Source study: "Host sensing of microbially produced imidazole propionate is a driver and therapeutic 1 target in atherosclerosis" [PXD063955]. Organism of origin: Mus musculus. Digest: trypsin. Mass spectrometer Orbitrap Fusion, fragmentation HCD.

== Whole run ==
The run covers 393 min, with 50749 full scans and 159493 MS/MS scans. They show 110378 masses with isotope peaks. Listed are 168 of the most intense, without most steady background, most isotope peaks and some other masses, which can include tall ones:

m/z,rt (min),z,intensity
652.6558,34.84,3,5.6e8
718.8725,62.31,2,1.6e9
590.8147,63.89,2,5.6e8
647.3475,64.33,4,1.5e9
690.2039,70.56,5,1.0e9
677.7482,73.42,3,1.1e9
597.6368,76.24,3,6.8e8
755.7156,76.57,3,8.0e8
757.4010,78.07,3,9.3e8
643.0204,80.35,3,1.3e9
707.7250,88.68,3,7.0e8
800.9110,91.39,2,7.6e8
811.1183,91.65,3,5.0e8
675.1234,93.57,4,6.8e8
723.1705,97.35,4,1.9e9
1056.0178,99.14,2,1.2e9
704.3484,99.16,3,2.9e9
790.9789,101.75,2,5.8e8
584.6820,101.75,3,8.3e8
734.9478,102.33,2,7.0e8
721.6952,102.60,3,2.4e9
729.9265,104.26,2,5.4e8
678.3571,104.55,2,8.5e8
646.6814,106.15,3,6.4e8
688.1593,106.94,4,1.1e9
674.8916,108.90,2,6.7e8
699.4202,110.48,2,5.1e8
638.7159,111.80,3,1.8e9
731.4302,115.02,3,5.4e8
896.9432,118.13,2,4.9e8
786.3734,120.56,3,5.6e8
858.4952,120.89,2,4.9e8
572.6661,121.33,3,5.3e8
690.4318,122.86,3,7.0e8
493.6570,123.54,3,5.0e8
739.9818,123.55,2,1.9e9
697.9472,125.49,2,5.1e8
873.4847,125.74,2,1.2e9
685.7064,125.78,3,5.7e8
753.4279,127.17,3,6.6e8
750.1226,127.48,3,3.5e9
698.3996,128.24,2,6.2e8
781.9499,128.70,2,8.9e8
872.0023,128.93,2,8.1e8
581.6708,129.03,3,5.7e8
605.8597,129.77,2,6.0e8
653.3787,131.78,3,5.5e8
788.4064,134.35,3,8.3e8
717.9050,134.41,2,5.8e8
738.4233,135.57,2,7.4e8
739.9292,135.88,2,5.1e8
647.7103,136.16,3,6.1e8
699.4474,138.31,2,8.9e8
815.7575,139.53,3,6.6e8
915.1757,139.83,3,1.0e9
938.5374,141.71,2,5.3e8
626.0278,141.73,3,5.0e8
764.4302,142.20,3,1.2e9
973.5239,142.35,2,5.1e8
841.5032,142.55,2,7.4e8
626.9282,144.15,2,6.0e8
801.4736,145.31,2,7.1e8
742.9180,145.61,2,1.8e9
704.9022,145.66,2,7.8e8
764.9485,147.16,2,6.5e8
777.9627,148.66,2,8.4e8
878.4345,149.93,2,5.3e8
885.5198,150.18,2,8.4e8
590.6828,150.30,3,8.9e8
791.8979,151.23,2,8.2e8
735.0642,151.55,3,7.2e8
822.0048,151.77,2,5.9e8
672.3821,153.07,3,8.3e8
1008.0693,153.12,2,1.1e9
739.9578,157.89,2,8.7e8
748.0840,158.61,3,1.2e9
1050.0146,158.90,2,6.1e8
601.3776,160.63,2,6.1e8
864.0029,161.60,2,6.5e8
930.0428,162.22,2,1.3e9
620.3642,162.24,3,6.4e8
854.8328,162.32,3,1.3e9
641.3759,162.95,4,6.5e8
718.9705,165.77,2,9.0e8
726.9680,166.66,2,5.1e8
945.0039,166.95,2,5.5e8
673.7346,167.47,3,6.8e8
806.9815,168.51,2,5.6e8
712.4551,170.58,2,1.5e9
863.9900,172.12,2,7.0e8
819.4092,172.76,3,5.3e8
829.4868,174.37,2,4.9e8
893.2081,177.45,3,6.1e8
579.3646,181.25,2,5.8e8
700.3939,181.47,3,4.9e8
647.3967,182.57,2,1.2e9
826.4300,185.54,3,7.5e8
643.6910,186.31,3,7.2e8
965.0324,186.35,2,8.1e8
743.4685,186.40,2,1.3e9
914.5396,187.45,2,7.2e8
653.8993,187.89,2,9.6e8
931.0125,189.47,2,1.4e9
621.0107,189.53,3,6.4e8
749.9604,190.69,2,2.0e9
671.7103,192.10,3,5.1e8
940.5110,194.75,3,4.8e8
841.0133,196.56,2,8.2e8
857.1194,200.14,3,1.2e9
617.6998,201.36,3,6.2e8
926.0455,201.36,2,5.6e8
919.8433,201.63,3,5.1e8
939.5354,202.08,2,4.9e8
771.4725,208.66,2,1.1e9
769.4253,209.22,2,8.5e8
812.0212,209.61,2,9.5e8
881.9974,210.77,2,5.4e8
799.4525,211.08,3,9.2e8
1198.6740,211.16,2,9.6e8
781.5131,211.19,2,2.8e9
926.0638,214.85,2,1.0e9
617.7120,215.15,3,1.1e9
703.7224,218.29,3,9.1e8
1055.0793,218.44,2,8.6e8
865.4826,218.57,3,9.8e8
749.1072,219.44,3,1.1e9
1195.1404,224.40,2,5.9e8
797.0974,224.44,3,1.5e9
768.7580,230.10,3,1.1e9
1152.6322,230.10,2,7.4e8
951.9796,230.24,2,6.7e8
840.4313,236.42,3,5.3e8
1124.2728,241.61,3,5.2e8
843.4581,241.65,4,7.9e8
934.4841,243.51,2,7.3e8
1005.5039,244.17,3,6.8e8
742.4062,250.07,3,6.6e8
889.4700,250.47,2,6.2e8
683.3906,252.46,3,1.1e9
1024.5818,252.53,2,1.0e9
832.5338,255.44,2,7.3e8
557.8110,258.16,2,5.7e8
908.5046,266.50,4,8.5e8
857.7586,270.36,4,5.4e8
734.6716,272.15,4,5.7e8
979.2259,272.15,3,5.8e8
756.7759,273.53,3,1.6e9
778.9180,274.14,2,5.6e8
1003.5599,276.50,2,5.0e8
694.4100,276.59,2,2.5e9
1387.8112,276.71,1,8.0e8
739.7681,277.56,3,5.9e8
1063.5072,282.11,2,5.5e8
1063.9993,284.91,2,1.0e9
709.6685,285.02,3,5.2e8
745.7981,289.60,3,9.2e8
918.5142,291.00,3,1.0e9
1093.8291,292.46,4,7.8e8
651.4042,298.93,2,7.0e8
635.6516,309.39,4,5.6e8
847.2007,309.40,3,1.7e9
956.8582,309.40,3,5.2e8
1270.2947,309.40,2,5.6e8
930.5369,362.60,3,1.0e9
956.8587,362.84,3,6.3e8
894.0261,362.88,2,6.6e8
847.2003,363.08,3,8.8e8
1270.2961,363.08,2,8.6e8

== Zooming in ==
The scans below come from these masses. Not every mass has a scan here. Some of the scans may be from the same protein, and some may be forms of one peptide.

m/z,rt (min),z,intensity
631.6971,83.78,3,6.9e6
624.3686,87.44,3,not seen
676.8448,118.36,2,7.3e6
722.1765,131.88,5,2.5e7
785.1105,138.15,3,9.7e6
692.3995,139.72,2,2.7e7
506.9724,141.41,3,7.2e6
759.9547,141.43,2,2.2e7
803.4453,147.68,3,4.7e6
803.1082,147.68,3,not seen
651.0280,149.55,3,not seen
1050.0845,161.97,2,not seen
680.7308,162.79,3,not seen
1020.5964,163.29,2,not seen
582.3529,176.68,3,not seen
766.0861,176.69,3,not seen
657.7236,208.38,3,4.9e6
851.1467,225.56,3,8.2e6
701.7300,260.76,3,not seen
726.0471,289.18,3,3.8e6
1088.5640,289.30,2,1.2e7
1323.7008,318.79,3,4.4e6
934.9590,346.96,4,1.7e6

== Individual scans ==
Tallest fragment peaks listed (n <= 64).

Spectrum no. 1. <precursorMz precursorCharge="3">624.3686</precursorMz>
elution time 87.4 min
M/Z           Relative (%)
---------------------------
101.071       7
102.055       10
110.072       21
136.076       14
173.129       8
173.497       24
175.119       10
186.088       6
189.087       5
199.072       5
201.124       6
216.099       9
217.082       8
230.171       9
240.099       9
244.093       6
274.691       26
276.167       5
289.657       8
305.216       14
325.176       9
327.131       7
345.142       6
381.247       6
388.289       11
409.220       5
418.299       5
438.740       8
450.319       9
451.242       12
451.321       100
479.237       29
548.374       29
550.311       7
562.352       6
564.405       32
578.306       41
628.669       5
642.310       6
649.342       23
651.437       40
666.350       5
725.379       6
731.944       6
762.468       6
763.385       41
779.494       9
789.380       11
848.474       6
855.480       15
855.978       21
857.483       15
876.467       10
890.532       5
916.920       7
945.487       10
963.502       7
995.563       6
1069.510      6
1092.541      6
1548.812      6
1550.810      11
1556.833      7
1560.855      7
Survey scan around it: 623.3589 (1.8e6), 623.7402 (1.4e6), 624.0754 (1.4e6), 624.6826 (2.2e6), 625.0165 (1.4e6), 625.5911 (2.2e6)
Annotation: {"y1": 175.12, "y3": 409.22, "y6++": 550.31, "b1": 418.30, "b3": 562.35, "b8++": 731.94, "immonium E": 102.06, "immonium Y": 136.08, "intact tag": 305.22}
Ranked matches:
* [+304.2071]-LSGPLK[+304.2071]EEYAR, 90%
From: Phosphomevalonate kinase (Pmvk, Q9D1G2)

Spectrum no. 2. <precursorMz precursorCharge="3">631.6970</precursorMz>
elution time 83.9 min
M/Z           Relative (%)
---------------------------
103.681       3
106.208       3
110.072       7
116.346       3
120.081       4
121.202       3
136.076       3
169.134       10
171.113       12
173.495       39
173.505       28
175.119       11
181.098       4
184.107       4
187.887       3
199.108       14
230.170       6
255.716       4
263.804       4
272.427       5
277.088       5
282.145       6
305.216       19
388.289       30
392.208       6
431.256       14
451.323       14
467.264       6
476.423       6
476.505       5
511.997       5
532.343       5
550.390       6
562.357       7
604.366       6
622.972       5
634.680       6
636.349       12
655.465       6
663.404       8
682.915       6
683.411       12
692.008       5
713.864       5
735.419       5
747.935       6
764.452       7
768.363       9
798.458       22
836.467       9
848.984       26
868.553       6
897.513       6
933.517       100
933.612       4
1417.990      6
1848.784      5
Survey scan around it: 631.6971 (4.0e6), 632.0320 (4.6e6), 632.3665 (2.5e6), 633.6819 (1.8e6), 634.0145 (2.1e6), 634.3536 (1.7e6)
Annotation: nothing assigned
Ranked matches: no reliable match

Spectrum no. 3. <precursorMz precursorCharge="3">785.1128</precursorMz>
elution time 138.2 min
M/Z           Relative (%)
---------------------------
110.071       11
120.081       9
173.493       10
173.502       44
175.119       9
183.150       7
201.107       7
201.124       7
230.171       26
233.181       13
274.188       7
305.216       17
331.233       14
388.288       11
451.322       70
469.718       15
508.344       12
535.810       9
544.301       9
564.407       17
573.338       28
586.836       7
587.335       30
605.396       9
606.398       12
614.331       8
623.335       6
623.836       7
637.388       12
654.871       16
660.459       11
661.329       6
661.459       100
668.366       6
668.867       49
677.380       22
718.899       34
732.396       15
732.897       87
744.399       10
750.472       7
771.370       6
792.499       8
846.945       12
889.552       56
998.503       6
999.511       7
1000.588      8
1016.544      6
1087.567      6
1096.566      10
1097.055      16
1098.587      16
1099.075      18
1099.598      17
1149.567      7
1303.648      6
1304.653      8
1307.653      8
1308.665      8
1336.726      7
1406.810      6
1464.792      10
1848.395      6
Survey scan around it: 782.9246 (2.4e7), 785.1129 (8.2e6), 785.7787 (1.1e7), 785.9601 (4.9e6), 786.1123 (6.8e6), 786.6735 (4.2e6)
Annotation: {"y1": 451.32, "y2": 564.41, "y3": 661.46, "y3++": 331.23, "y4": 792.50, "y5": 889.55, "y9++": 744.40, "b4++": 587.34, "b5": 1336.73, "b5++": 668.87, "b6": 1464.79, "b6++": 732.90, "b8++": 846.95, "y6-NH3": 1000.59, "immonium F": 120.08, "intact tag": 305.22}
Ranked matches:
* [+304.2071]-K[+304.2071]EC[+57.0215]FYQPMPLK[+304.2071], 99%
From: Transmembrane emp24 domain-containing protein 5 (Tmed5, Q9CXE7)

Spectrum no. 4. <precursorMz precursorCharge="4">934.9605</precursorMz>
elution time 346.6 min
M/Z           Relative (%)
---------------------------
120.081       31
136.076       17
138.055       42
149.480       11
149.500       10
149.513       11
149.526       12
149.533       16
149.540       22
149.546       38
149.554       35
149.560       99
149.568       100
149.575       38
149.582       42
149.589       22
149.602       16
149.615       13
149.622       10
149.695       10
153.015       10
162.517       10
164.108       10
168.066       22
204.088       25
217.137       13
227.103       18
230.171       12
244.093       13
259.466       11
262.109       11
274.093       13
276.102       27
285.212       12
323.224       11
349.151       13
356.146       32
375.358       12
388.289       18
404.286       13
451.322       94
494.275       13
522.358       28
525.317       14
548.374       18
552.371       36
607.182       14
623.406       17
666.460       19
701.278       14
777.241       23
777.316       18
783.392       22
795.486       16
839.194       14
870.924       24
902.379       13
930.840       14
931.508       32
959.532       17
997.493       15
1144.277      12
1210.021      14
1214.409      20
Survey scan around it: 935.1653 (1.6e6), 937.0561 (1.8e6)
Annotation: nothing assigned
Ranked matches: unidentified

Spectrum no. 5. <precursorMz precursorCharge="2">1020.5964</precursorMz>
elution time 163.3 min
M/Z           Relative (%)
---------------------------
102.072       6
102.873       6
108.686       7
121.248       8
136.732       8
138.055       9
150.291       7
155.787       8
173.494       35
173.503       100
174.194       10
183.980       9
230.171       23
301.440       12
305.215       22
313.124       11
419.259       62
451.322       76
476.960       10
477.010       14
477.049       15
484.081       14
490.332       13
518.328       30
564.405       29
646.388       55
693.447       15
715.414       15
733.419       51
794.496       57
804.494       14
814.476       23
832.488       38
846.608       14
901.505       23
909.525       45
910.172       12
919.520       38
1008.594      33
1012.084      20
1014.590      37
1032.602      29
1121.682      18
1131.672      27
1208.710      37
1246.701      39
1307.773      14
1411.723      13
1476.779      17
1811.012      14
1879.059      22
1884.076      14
Annotation: {"y1": 451.32, "y2": 564.41, "y3": 693.45, "y4": 794.50, "y5": 909.53, "y6": 1008.59, "y7": 1121.68, "y8": 1208.71, "y9": 1307.77, "b1": 419.26, "b2": 518.33, "b3": 646.39, "b4": 733.42, "b5": 832.49, "b6": 919.52, "b7": 1032.60, "b8": 1131.67, "b9": 1246.70, "b11": 1476.78, "b4-H2O": 715.41, "b5-H2O": 814.48, "b6-H2O": 901.51, "b7-H2O": 1014.59, "a2": 490.33, "a5": 804.49, "precursor-NH3++": 1012.08, "intact tag": 305.22}
Ranked matches:
* [+304.2071]-NVQSVSIVDTELK[+304.2071], 99%
From: Pachytene checkpoint protein 2 homolog (Trip13, Q3UA06)

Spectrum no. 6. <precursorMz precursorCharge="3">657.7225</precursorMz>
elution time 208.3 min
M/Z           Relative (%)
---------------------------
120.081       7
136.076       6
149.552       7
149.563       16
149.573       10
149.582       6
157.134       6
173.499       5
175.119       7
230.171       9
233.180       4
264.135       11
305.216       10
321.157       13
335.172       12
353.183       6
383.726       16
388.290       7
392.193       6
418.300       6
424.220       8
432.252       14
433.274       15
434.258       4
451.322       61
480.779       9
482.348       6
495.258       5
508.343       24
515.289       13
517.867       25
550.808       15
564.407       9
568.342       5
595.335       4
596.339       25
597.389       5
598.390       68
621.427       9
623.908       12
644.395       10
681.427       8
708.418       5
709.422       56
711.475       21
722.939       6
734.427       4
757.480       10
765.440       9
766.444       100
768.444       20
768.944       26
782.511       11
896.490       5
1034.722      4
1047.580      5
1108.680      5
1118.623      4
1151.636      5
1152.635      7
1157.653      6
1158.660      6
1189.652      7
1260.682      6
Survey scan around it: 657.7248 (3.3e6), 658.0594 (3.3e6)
Annotation: {"y1": 451.32, "y2": 598.39, "y3": 711.48, "y4": 782.51, "y8": 1108.68, "b1": 433.27, "b2": 596.34, "b3": 709.42, "b4": 766.44, "b7": 1047.58, "b8": 1118.62, "b9": 1189.65, "a2": 568.34, "a3": 681.43, "internal PPSA": 353.18, "internal PPSAA": 424.22, "internal PPSAAA": 495.26, "immonium F": 120.08, "immonium Y": 136.08, "intact tag": 305.22}
Ranked matches:
* [+304.2071]-QYIGPPSAAAIFK[+304.2071], 99%
From: Pachytene checkpoint protein 2 homolog (Trip13, Q3UA06)

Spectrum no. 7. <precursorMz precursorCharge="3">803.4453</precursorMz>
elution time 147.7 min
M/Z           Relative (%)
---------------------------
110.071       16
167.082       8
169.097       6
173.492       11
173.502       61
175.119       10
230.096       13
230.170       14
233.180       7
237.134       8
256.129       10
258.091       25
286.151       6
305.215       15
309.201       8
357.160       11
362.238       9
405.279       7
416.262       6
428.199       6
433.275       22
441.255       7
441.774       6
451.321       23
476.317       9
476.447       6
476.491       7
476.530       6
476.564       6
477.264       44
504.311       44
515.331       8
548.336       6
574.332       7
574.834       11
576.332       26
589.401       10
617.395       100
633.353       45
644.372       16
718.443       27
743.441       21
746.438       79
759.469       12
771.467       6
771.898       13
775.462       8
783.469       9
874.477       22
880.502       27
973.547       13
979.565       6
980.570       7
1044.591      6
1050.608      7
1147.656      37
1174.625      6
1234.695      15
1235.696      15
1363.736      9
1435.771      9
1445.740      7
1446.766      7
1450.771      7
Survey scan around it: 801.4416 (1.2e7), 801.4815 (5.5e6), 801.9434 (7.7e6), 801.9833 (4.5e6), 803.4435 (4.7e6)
Annotation: {"y1": 175.12, "y3": 416.26, "y4": 515.33, "y5": 644.37, "y6": 743.44, "y7": 880.50, "y8": 979.57, "y9": 1050.61, "y10": 1147.66, "y10++": 574.33, "y11": 1234.70, "y12": 1363.74, "b1": 433.28, "b2": 504.31, "b3": 617.40, "b5": 874.48, "b6": 973.55, "b7": 1044.59, "y2-NH3": 286.15, "a1": 405.28, "a2": 476.32, "a3": 589.40, "internal PA": 169.10, "internal PC[+57.0215]-CO": 230.10, "internal VH": 237.13, "internal SPA": 256.13, "internal PC[+57.0215]": 258.09, "internal PC[+57.0215]V": 357.16, "internal PC[+57.0215]VA": 428.20, "immonium H": 110.07, "intact tag": 305.22, "y10++ iso1": 574.83, "y8 iso1": 980.57, "y11 iso1": 1235.70}
Ranked matches:
* [+304.2071]-QALPC[+57.0215]VAESPAVHVEVLQR picked at isotope +1, 99%
From: Pachytene checkpoint protein 2 homolog (Trip13, Q3UA06)

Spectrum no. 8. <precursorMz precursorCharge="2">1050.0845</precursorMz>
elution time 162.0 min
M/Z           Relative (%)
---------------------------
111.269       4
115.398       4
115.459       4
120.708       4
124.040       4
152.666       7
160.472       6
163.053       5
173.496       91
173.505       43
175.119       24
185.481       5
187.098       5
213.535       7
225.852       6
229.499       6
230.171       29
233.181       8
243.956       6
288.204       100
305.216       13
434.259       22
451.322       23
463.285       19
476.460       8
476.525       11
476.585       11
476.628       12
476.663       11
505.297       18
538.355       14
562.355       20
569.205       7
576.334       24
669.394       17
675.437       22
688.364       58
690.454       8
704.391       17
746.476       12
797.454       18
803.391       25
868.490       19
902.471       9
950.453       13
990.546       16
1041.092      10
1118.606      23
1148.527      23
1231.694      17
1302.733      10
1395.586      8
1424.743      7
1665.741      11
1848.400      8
Annotation: {"y1": 451.32, "y2": 538.36, "y3": 669.39, "y4": 797.45, "y5": 868.49, "y10": 1424.74, "b2": 463.29, "b3": 562.36, "b4": 675.44, "b5": 746.48, "b7": 990.55, "b8": 1118.61, "b9": 1231.69, "b10": 1302.73, "precursor-H2O++": 1041.09, "intact tag": 305.22}
Ranked matches:
* [+304.2071]-GTVLAEDQLAQMSK[+304.2071], 99%
From: Vacuolar-sorting protein SNF8 (Snf8, Q9CZ28)

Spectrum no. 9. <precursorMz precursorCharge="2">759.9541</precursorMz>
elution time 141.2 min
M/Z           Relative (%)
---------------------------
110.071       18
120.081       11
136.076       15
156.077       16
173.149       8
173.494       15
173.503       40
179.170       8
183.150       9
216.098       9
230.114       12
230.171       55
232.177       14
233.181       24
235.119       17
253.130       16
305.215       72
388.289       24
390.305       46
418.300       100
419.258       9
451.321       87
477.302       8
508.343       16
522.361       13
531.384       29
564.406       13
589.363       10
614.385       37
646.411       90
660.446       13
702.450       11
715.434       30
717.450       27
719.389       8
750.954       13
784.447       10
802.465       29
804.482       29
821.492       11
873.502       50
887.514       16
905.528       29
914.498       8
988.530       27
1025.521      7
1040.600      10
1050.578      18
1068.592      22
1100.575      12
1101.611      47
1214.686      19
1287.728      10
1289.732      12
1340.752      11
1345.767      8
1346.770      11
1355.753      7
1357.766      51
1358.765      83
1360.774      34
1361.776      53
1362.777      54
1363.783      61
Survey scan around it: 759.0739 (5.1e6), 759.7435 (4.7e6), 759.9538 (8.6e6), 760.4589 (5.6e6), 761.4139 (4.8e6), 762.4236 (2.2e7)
Annotation: {"y1": 451.32, "y2": 614.39, "y3": 715.43, "y4": 802.47, "y5": 873.50, "y6": 988.53, "y7": 1101.61, "b1": 418.30, "b2": 531.38, "b3": 646.41, "b4": 717.45, "b5": 804.48, "b6": 905.53, "b7": 1068.59, "b6-H2O": 887.51, "b7-H2O": 1050.58, "a1": 390.31, "a7": 1040.60, "precursor-H2O++": 750.95, "immonium Y": 136.08, "intact tag": 305.22}
Ranked matches:
* [+304.2071]-LLDASTYK[+304.2071], 99%
From: Phosphomevalonate kinase (Pmvk, Q9D1G2)

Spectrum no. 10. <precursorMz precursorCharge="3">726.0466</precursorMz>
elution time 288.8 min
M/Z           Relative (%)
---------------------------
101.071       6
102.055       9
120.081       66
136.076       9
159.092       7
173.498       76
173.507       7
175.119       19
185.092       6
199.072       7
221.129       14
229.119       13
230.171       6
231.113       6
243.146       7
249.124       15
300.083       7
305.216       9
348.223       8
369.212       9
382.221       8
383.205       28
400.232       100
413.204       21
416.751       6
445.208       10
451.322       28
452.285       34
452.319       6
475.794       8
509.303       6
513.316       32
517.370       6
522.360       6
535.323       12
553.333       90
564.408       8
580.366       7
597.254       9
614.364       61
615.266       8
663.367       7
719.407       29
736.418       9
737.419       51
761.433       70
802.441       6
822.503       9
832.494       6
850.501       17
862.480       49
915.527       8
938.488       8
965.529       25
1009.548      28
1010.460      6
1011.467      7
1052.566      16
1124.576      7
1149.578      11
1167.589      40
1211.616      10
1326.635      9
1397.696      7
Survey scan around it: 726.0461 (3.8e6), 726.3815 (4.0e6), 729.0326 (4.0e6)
Annotation: {"y1": 175.12, "y4": 400.23, "y5": 513.32, "y6": 614.36, "y7": 761.43, "y8": 862.48, "y9": 1009.55, "y10": 1124.58, "y11": 1211.62, "y12": 1326.64, "b1": 452.29, "b2": 553.33, "b4": 737.42, "b5": 850.50, "b6": 965.53, "b7": 1052.57, "b8": 1167.59, "y4-H2O": 382.22, "y4-NH3": 383.21, "b2-H2O": 535.32, "b4-H2O": 719.41, "b5-H2O": 832.49, "b8-H2O": 1149.58, "b10-H2O": 1397.70, "a5": 822.50, "internal PS": 185.09, "internal FT-CO": 221.13, "internal LD": 229.12, "internal FT-H2O": 231.11, "internal FT": 249.12, "internal PSLD": 413.20, "internal PSLDSD": 615.27, "immonium F": 120.08, "intact tag": 305.22}
Ranked matches:
* [+304.2071]-FTPSLDSDFTFTLPAGR, 99%
From: Transmembrane emp24 domain-containing protein 5 (Tmed5, Q9CXE7)

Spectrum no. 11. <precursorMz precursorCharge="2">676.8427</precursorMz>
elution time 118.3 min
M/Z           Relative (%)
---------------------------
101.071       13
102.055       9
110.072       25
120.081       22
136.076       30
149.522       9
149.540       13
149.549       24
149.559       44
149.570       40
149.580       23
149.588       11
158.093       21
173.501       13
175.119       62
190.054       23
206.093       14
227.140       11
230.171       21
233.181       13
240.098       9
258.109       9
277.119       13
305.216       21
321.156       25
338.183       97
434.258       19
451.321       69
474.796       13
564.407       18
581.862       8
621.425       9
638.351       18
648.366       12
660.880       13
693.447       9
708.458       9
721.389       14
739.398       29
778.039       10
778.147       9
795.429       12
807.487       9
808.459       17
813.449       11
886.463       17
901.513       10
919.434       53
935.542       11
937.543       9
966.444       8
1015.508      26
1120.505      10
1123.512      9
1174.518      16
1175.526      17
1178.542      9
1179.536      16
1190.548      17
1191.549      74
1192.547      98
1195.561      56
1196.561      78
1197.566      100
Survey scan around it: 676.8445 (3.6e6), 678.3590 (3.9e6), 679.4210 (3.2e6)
Annotation: {"y1": 175.12, "y2": 338.18, "y7": 919.43, "b1": 434.26, "b3": 638.35, "b4": 739.40, "b5": 886.46, "b6": 1015.51, "y1-NH3": 158.09, "y2-NH3": 321.16, "b4-H2O": 721.39, "immonium E": 102.06, "immonium F": 120.08, "immonium Y": 136.08, "intact tag": 305.22}
Ranked matches:
* [+304.2071]-EGFTFEYR, 99%
From: CCR4-NOT transcription complex subunit 3 (Cnot3, Q8K0V4)

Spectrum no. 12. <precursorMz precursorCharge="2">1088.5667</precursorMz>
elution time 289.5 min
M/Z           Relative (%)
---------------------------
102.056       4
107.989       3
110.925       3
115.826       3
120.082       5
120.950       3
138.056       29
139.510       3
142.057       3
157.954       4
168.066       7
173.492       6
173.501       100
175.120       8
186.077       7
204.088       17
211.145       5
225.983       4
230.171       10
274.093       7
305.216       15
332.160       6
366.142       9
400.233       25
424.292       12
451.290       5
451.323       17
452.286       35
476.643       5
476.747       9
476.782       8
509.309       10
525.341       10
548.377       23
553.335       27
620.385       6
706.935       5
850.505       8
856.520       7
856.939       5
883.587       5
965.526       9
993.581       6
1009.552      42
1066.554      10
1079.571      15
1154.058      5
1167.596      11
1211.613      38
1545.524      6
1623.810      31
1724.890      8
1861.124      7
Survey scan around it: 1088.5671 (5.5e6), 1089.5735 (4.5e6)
Same neutral mass as scan 10, in a different charge state. The peaks in common include that scan's b2, b5, b6, b8, y1, y4, y9 and y11.
Annotation: {"y1": 175.12, "y4": 400.23, "y9": 1009.55, "y11": 1211.61, "y15": 1623.81, "b1": 452.29, "b2": 553.34, "b5": 850.51, "b6": 965.53, "b8": 1167.60, "a1": 424.29, "a2": 525.34, "precursor-H2O++": 1079.57, "internal LP": 211.15, "immonium F": 120.08, "intact tag": 305.22}
Ranked matches:
* [+304.2071]-FTPSLDSDFTFTLPAGR, 90%
From: Transmembrane emp24 domain-containing protein 5 (Tmed5, Q9CXE7)

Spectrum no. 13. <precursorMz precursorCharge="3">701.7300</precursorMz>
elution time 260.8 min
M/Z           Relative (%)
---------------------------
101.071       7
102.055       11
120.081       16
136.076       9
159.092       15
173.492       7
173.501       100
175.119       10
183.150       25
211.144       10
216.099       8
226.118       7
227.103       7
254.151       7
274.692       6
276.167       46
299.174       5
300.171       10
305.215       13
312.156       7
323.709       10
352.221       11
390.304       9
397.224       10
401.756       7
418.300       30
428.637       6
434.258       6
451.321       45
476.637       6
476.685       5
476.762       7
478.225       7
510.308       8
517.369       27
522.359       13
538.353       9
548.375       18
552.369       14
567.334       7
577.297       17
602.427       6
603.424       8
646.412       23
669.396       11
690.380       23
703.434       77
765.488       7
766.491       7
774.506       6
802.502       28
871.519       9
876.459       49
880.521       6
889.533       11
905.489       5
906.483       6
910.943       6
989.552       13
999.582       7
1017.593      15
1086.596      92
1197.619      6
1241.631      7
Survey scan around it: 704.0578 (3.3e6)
Annotation: {"y1": 175.12, "y2": 276.17, "y4": 478.23, "y5": 577.30, "y6": 690.38, "y7": 876.46, "y8": 989.55, "y9": 1086.60, "b1": 418.30, "b2": 517.37, "b3": 646.41, "b4": 703.43, "b5": 802.50, "b6": 889.53, "b7": 1017.59, "y10-NH3": 1197.62, "b6-H2O": 871.52, "b7-H2O": 999.58, "a1": 390.30, "a5": 774.51, "internal PI-CO": 183.15, "internal PI": 211.14, "internal SQ": 216.10, "internal QP": 226.12, "internal IW": 300.17, "internal PIW": 397.22, "internal PIWL": 510.31, "immonium Q": 101.07, "immonium E": 102.06, "immonium W": 159.09, "intact tag": 305.22}
Ranked matches:
* [+304.2071]-IVEGVSQPIWLVSDTR, 99%
From: Phosphomevalonate kinase (Pmvk, Q9D1G2)

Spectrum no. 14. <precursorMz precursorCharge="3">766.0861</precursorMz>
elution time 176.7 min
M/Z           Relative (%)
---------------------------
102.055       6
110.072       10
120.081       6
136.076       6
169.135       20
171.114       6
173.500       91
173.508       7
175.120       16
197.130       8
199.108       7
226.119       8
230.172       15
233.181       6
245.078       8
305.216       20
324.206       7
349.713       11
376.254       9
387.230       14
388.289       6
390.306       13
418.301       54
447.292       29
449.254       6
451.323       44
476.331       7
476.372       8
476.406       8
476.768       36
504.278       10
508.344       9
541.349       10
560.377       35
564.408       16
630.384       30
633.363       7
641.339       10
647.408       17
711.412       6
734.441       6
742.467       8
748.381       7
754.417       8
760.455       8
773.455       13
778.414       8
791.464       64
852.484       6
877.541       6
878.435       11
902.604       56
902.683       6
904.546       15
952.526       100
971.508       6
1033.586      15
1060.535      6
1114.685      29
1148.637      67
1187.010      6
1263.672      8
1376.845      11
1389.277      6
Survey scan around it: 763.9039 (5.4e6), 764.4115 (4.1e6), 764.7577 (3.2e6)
Annotation: {"y1": 175.12, "y4": 504.28, "y5": 641.34, "y6": 754.42, "y8": 952.53, "y8++": 476.77, "y10": 1148.64, "y11": 1263.67, "b1": 376.25, "b2": 447.29, "b3": 560.38, "b4": 647.41, "b5": 734.44, "b6": 791.46, "b7": 904.55, "b8": 1033.59, "b6-H2O": 773.46, "internal PV-CO": 169.14, "internal GI": 171.11, "internal PV": 197.13, "internal PT": 199.11, "internal ED": 245.08, "internal PTLH": 449.25, "immonium E": 102.06, "immonium H": 110.07, "intact tag": 305.22}
Ranked matches:
* [+304.2071]-AAISSGIEDPVPTLHLTDR, 99%
From: CCR4-NOT transcription complex subunit 3 (Cnot3, Q8K0V4)

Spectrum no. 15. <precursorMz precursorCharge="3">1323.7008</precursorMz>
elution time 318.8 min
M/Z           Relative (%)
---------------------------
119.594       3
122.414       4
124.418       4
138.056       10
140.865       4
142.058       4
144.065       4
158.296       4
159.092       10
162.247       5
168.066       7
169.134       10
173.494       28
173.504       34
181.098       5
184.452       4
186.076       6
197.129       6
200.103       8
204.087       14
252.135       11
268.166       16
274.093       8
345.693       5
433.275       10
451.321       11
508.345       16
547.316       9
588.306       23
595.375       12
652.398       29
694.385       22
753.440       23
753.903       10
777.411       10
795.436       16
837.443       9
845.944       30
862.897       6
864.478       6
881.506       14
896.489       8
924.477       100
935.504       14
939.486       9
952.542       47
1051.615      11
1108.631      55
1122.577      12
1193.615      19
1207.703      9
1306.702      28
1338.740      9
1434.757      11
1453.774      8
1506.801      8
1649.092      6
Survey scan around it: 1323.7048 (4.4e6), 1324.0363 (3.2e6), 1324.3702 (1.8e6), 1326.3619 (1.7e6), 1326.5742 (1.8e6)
Annotation: nothing assigned
Ranked matches: no reliable match

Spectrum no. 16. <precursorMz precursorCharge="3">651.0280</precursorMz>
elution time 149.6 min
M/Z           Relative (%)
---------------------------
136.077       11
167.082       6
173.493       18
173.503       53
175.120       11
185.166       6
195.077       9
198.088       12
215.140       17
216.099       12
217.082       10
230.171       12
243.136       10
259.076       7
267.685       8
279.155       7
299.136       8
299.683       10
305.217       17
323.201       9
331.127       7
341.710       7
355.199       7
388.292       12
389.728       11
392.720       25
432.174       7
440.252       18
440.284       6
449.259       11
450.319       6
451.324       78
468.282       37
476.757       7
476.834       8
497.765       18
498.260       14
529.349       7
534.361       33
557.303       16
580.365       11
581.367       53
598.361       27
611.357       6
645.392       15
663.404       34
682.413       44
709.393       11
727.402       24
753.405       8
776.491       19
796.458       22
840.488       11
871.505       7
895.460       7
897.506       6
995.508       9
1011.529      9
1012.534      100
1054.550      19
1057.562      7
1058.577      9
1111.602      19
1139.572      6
Annotation: {"y1": 451.32, "y2": 598.36, "y2++": 299.68, "y3": 727.40, "y4": 840.49, "b1": 468.28, "b2": 581.37, "b3": 682.41, "b4": 796.46, "b5": 897.51, "b6": 1012.53, "b7": 1111.60, "y2-CH4SO": 534.36, "y2-CH4SO++": 267.69, "y3-CH4SO": 663.40, "y3-H2O": 709.39, "y3-H2O++": 355.20, "y4-CH4SO": 776.49, "b6-NH3": 995.51, "a1": 440.28, "internal TN-H2O": 198.09, "internal IT": 215.14, "internal TN": 216.10, "internal TD": 217.08, "internal LE": 243.14, "internal NTD": 331.13, "internal TNTD": 432.17, "immonium Y": 136.08, "intact tag": 305.22}
Ranked matches:
* [+304.2071]-YITNTDVLEM[+15.9949]K[+304.2071], 99%
From: Transmembrane emp24 domain-containing protein 5 (Tmed5, Q9CXE7)

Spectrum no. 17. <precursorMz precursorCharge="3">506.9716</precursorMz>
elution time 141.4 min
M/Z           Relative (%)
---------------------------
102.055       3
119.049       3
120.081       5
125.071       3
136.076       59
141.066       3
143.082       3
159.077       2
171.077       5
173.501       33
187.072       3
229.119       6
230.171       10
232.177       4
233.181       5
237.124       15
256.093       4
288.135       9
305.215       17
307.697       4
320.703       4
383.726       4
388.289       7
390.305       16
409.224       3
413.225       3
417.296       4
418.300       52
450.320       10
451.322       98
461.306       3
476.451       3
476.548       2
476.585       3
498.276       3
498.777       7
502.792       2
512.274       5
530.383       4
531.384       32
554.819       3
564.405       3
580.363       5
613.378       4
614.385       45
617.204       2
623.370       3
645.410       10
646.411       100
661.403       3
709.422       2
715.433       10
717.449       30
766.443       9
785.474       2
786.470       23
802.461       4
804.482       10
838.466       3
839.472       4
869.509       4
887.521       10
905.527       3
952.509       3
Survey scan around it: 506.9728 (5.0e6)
The same neutral mass as scan 9, at another charge and at about the same time. Shared peaks include scan 9's b3, b4, b5, b6, y1, y2, y3 and y4.
Annotation: {"y1": 451.32, "y2": 614.39, "y2++": 307.70, "y3": 715.43, "y4": 802.46, "b1": 418.30, "b2": 531.38, "b3": 646.41, "b4": 717.45, "b5": 804.48, "b6": 905.53, "b5-H2O": 786.47, "b6-H2O": 887.52, "a1": 390.31, "internal AS-H2O": 141.07, "internal AS": 159.08, "internal DA": 187.07, "internal LD": 229.12, "immonium Y": 136.08, "intact tag": 305.22}
Ranked matches:
* [+304.2071]-LLDASTYK[+304.2071], 99%
From: Phosphomevalonate kinase (Pmvk, Q9D1G2)

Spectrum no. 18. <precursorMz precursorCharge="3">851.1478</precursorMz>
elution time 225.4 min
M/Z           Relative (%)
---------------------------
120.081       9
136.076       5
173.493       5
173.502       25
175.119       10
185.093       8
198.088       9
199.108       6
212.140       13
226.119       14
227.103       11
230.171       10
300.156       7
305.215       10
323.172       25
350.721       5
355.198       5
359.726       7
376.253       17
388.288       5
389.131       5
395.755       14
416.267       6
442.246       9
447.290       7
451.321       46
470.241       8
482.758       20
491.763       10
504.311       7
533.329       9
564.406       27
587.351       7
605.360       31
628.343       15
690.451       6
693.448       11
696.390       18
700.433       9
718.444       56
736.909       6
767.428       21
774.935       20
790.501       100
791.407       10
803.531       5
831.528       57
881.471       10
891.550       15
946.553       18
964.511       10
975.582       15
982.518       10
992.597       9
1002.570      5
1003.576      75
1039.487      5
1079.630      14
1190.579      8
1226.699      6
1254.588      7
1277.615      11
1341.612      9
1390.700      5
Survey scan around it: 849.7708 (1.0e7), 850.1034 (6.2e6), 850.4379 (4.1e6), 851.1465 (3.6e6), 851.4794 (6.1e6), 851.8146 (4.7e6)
Annotation: {"y1": 451.32, "y2": 564.41, "y3": 693.45, "y4": 790.50, "y4++": 395.76, "y5": 891.55, "y6": 992.60, "y7": 1079.63, "y8": 1226.70, "y11++": 774.94, "b1": 376.25, "b2": 447.29, "b3": 504.31, "b4": 605.36, "b5": 718.44, "b6": 831.53, "b7": 946.55, "b8": 1003.58, "b4-H2O": 587.35, "b5-H2O": 700.43, "a5": 690.45, "a6": 803.53, "a8": 975.58, "internal TP": 199.11, "internal PQ": 226.12, "internal PE": 227.10, "internal TTP": 300.16, "internal PPQ": 323.17, "internal PPQF": 470.24, "immonium F": 120.08, "intact tag": 305.22}
Ranked matches:
* [+304.2071]-AAGTLLN[+0.9840]GPPQFSTTPEIK[+304.2071], 99%
From: CCR4-NOT transcription complex subunit 3 (Cnot3, Q8K0V4)

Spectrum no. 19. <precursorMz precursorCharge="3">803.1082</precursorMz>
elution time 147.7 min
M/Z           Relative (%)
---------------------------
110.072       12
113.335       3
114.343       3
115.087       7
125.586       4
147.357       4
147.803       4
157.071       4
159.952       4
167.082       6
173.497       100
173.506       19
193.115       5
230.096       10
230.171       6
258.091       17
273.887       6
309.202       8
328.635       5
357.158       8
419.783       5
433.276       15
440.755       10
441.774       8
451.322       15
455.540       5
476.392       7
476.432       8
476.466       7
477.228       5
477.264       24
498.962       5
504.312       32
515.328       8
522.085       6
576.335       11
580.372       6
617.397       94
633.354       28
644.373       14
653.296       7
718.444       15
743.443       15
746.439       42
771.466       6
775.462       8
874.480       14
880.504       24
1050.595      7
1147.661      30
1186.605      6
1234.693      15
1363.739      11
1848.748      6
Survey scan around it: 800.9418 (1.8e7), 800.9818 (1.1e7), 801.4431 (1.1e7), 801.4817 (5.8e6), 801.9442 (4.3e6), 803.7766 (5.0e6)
Annotation: {"y4": 515.33, "y5": 644.37, "y6": 743.44, "y7": 880.50, "y7++": 440.76, "y10": 1147.66, "y11": 1234.69, "y12": 1363.74, "b1": 433.28, "b2": 504.31, "b3": 617.40, "b5": 874.48, "internal PC[+57.0215]V": 357.16, "immonium H": 110.07}
Ranked matches:
* [+304.2071]-QALPC[+57.0215]VAESPAVHVEVLQR, 99%
From: Pachytene checkpoint protein 2 homolog (Trip13, Q3UA06)

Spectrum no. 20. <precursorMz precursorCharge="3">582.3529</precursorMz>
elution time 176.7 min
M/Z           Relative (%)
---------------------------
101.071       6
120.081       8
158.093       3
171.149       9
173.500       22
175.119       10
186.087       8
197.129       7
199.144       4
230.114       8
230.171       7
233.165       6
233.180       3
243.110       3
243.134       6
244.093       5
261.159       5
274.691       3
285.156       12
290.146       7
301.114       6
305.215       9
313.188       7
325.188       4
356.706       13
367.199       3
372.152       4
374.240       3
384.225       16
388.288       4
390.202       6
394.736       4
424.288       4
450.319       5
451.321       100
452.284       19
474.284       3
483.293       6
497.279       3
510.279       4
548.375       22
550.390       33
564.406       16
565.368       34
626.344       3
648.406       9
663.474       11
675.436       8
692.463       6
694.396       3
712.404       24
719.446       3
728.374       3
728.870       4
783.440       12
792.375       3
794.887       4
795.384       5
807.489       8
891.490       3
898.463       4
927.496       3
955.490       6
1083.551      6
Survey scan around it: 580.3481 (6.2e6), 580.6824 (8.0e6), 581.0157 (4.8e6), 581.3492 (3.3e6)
Annotation: {"y1": 451.32, "y2": 564.41, "y3": 692.46, "y4": 807.49, "b2": 199.14, "b3": 313.19, "b4": 384.23, "b5": 483.29, "y3-NH3": 675.44, "b4-NH3": 367.20, "a2": 171.15, "internal VNA": 285.16, "immonium Q": 101.07, "intact tag": 305.22}
Ranked matches:
* VVNAVLTQIDQIK[+304.2071], 99%
From: Pachytene checkpoint protein 2 homolog (Trip13, Q3UA06)

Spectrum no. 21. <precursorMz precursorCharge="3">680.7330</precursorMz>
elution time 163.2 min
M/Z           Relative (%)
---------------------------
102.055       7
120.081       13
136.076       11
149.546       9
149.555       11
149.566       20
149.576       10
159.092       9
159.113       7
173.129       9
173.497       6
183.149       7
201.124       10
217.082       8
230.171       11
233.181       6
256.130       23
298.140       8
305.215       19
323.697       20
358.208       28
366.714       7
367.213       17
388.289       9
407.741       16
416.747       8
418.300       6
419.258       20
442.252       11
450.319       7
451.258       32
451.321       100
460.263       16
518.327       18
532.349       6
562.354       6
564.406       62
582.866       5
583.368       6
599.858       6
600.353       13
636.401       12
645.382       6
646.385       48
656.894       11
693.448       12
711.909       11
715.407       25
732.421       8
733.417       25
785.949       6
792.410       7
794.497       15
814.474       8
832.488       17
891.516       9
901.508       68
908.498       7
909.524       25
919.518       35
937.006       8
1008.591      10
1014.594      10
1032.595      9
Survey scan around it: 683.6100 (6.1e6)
The same neutral mass as scan 5, at another charge and at about the same time. Shared peaks include that scan's b6, b7, y1, y2, y3, y4, y5 and y6.
Annotation: {"y1": 451.32, "y2": 564.41, "y3": 693.45, "y4": 794.50, "y5": 909.52, "y6": 1008.59, "b1": 419.26, "b2": 518.33, "b3": 646.39, "b4": 733.42, "b5": 832.49, "b6": 919.52, "b7": 1032.60, "y5-H2O": 891.52, "y9-H2O++": 645.38, "b4-H2O": 715.41, "b5-H2O": 814.47, "b6-H2O": 901.51, "b7-H2O": 1014.59, "internal SI-CO": 173.13, "internal SI": 201.12, "internal DT": 217.08, "immonium E": 102.06, "intact tag": 305.22}
Ranked matches:
* [+304.2071]-NVQSVSIVDTELK[+304.2071], 99%
From: Pachytene checkpoint protein 2 homolog (Trip13, Q3UA06)

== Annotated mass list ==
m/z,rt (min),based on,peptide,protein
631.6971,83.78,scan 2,unassigned,-
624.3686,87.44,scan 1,[+304.2071]-LSGPLK[+304.2071]EEYAR,Pmvk
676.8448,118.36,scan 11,[+304.2071]-EGFTFEYR,Cnot3
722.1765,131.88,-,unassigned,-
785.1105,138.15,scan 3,[+304.2071]-K[+304.2071]EC[+57.0215]FYQPMPLK[+304.2071],Tmed5
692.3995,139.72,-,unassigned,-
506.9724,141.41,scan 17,[+304.2071]-LLDASTYK[+304.2071],Pmvk
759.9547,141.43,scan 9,[+304.2071]-LLDASTYK[+304.2071],Pmvk
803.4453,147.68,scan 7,[+304.2071]-QALPC[+57.0215]VAESPAVHVEVLQR picked at isotope +1,Trip13
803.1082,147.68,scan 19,[+304.2071]-QALPC[+57.0215]VAESPAVHVEVLQR,Trip13
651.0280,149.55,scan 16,[+304.2071]-YITNTDVLEM[+15.9949]K[+304.2071],Tmed5
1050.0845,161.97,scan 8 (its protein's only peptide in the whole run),[+304.2071]-GTVLAEDQLAQMSK[+304.2071],Snf8 (rests on one peptide)
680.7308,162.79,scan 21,[+304.2071]-NVQSVSIVDTELK[+304.2071],Trip13
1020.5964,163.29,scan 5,[+304.2071]-NVQSVSIVDTELK[+304.2071],Trip13
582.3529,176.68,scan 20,VVNAVLTQIDQIK[+304.2071],Trip13
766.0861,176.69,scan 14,[+304.2071]-AAISSGIEDPVPTLHLTDR,Cnot3
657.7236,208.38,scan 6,[+304.2071]-QYIGPPSAAAIFK[+304.2071],Trip13
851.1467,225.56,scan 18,[+304.2071]-AAGTLLN[+0.9840]GPPQFSTTPEIK[+304.2071],Cnot3
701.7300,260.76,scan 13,[+304.2071]-IVEGVSQPIWLVSDTR,Pmvk
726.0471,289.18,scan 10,[+304.2071]-FTPSLDSDFTFTLPAGR,Tmed5
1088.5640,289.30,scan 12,[+304.2071]-FTPSLDSDFTFTLPAGR,Tmed5
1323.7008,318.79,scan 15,unassigned,-
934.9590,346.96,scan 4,unassigned,-

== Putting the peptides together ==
- Scans 1, 9, 13 and 17: 3 peptides of Phosphomevalonate kinase (Pmvk, Q9D1G2). These scans cover residues 43-53, 62-69 and 95-110 of its 192 residues.
- Scans 3, 10, 12 and 16: 3 peptides of Transmembrane emp24 domain-containing protein 5 (Tmed5, Q9CXE7). These scans cover residues 28-55 and 142-152 of its 229 residues.
- Scans 5, 6, 7, 19, 20 and 21: 4 peptides of Pachytene checkpoint protein 2 homolog (Trip13, Q3UA06). These scans cover residues 10-28, 69-81, 276-288 and 317-329 of its 432 residues.
- Scans 11, 14 and 18: 3 peptides of CCR4-NOT transcription complex subunit 3 (Cnot3, Q8K0V4). These scans cover residues 515-533, 548-566 and 736-743 of its 751 residues.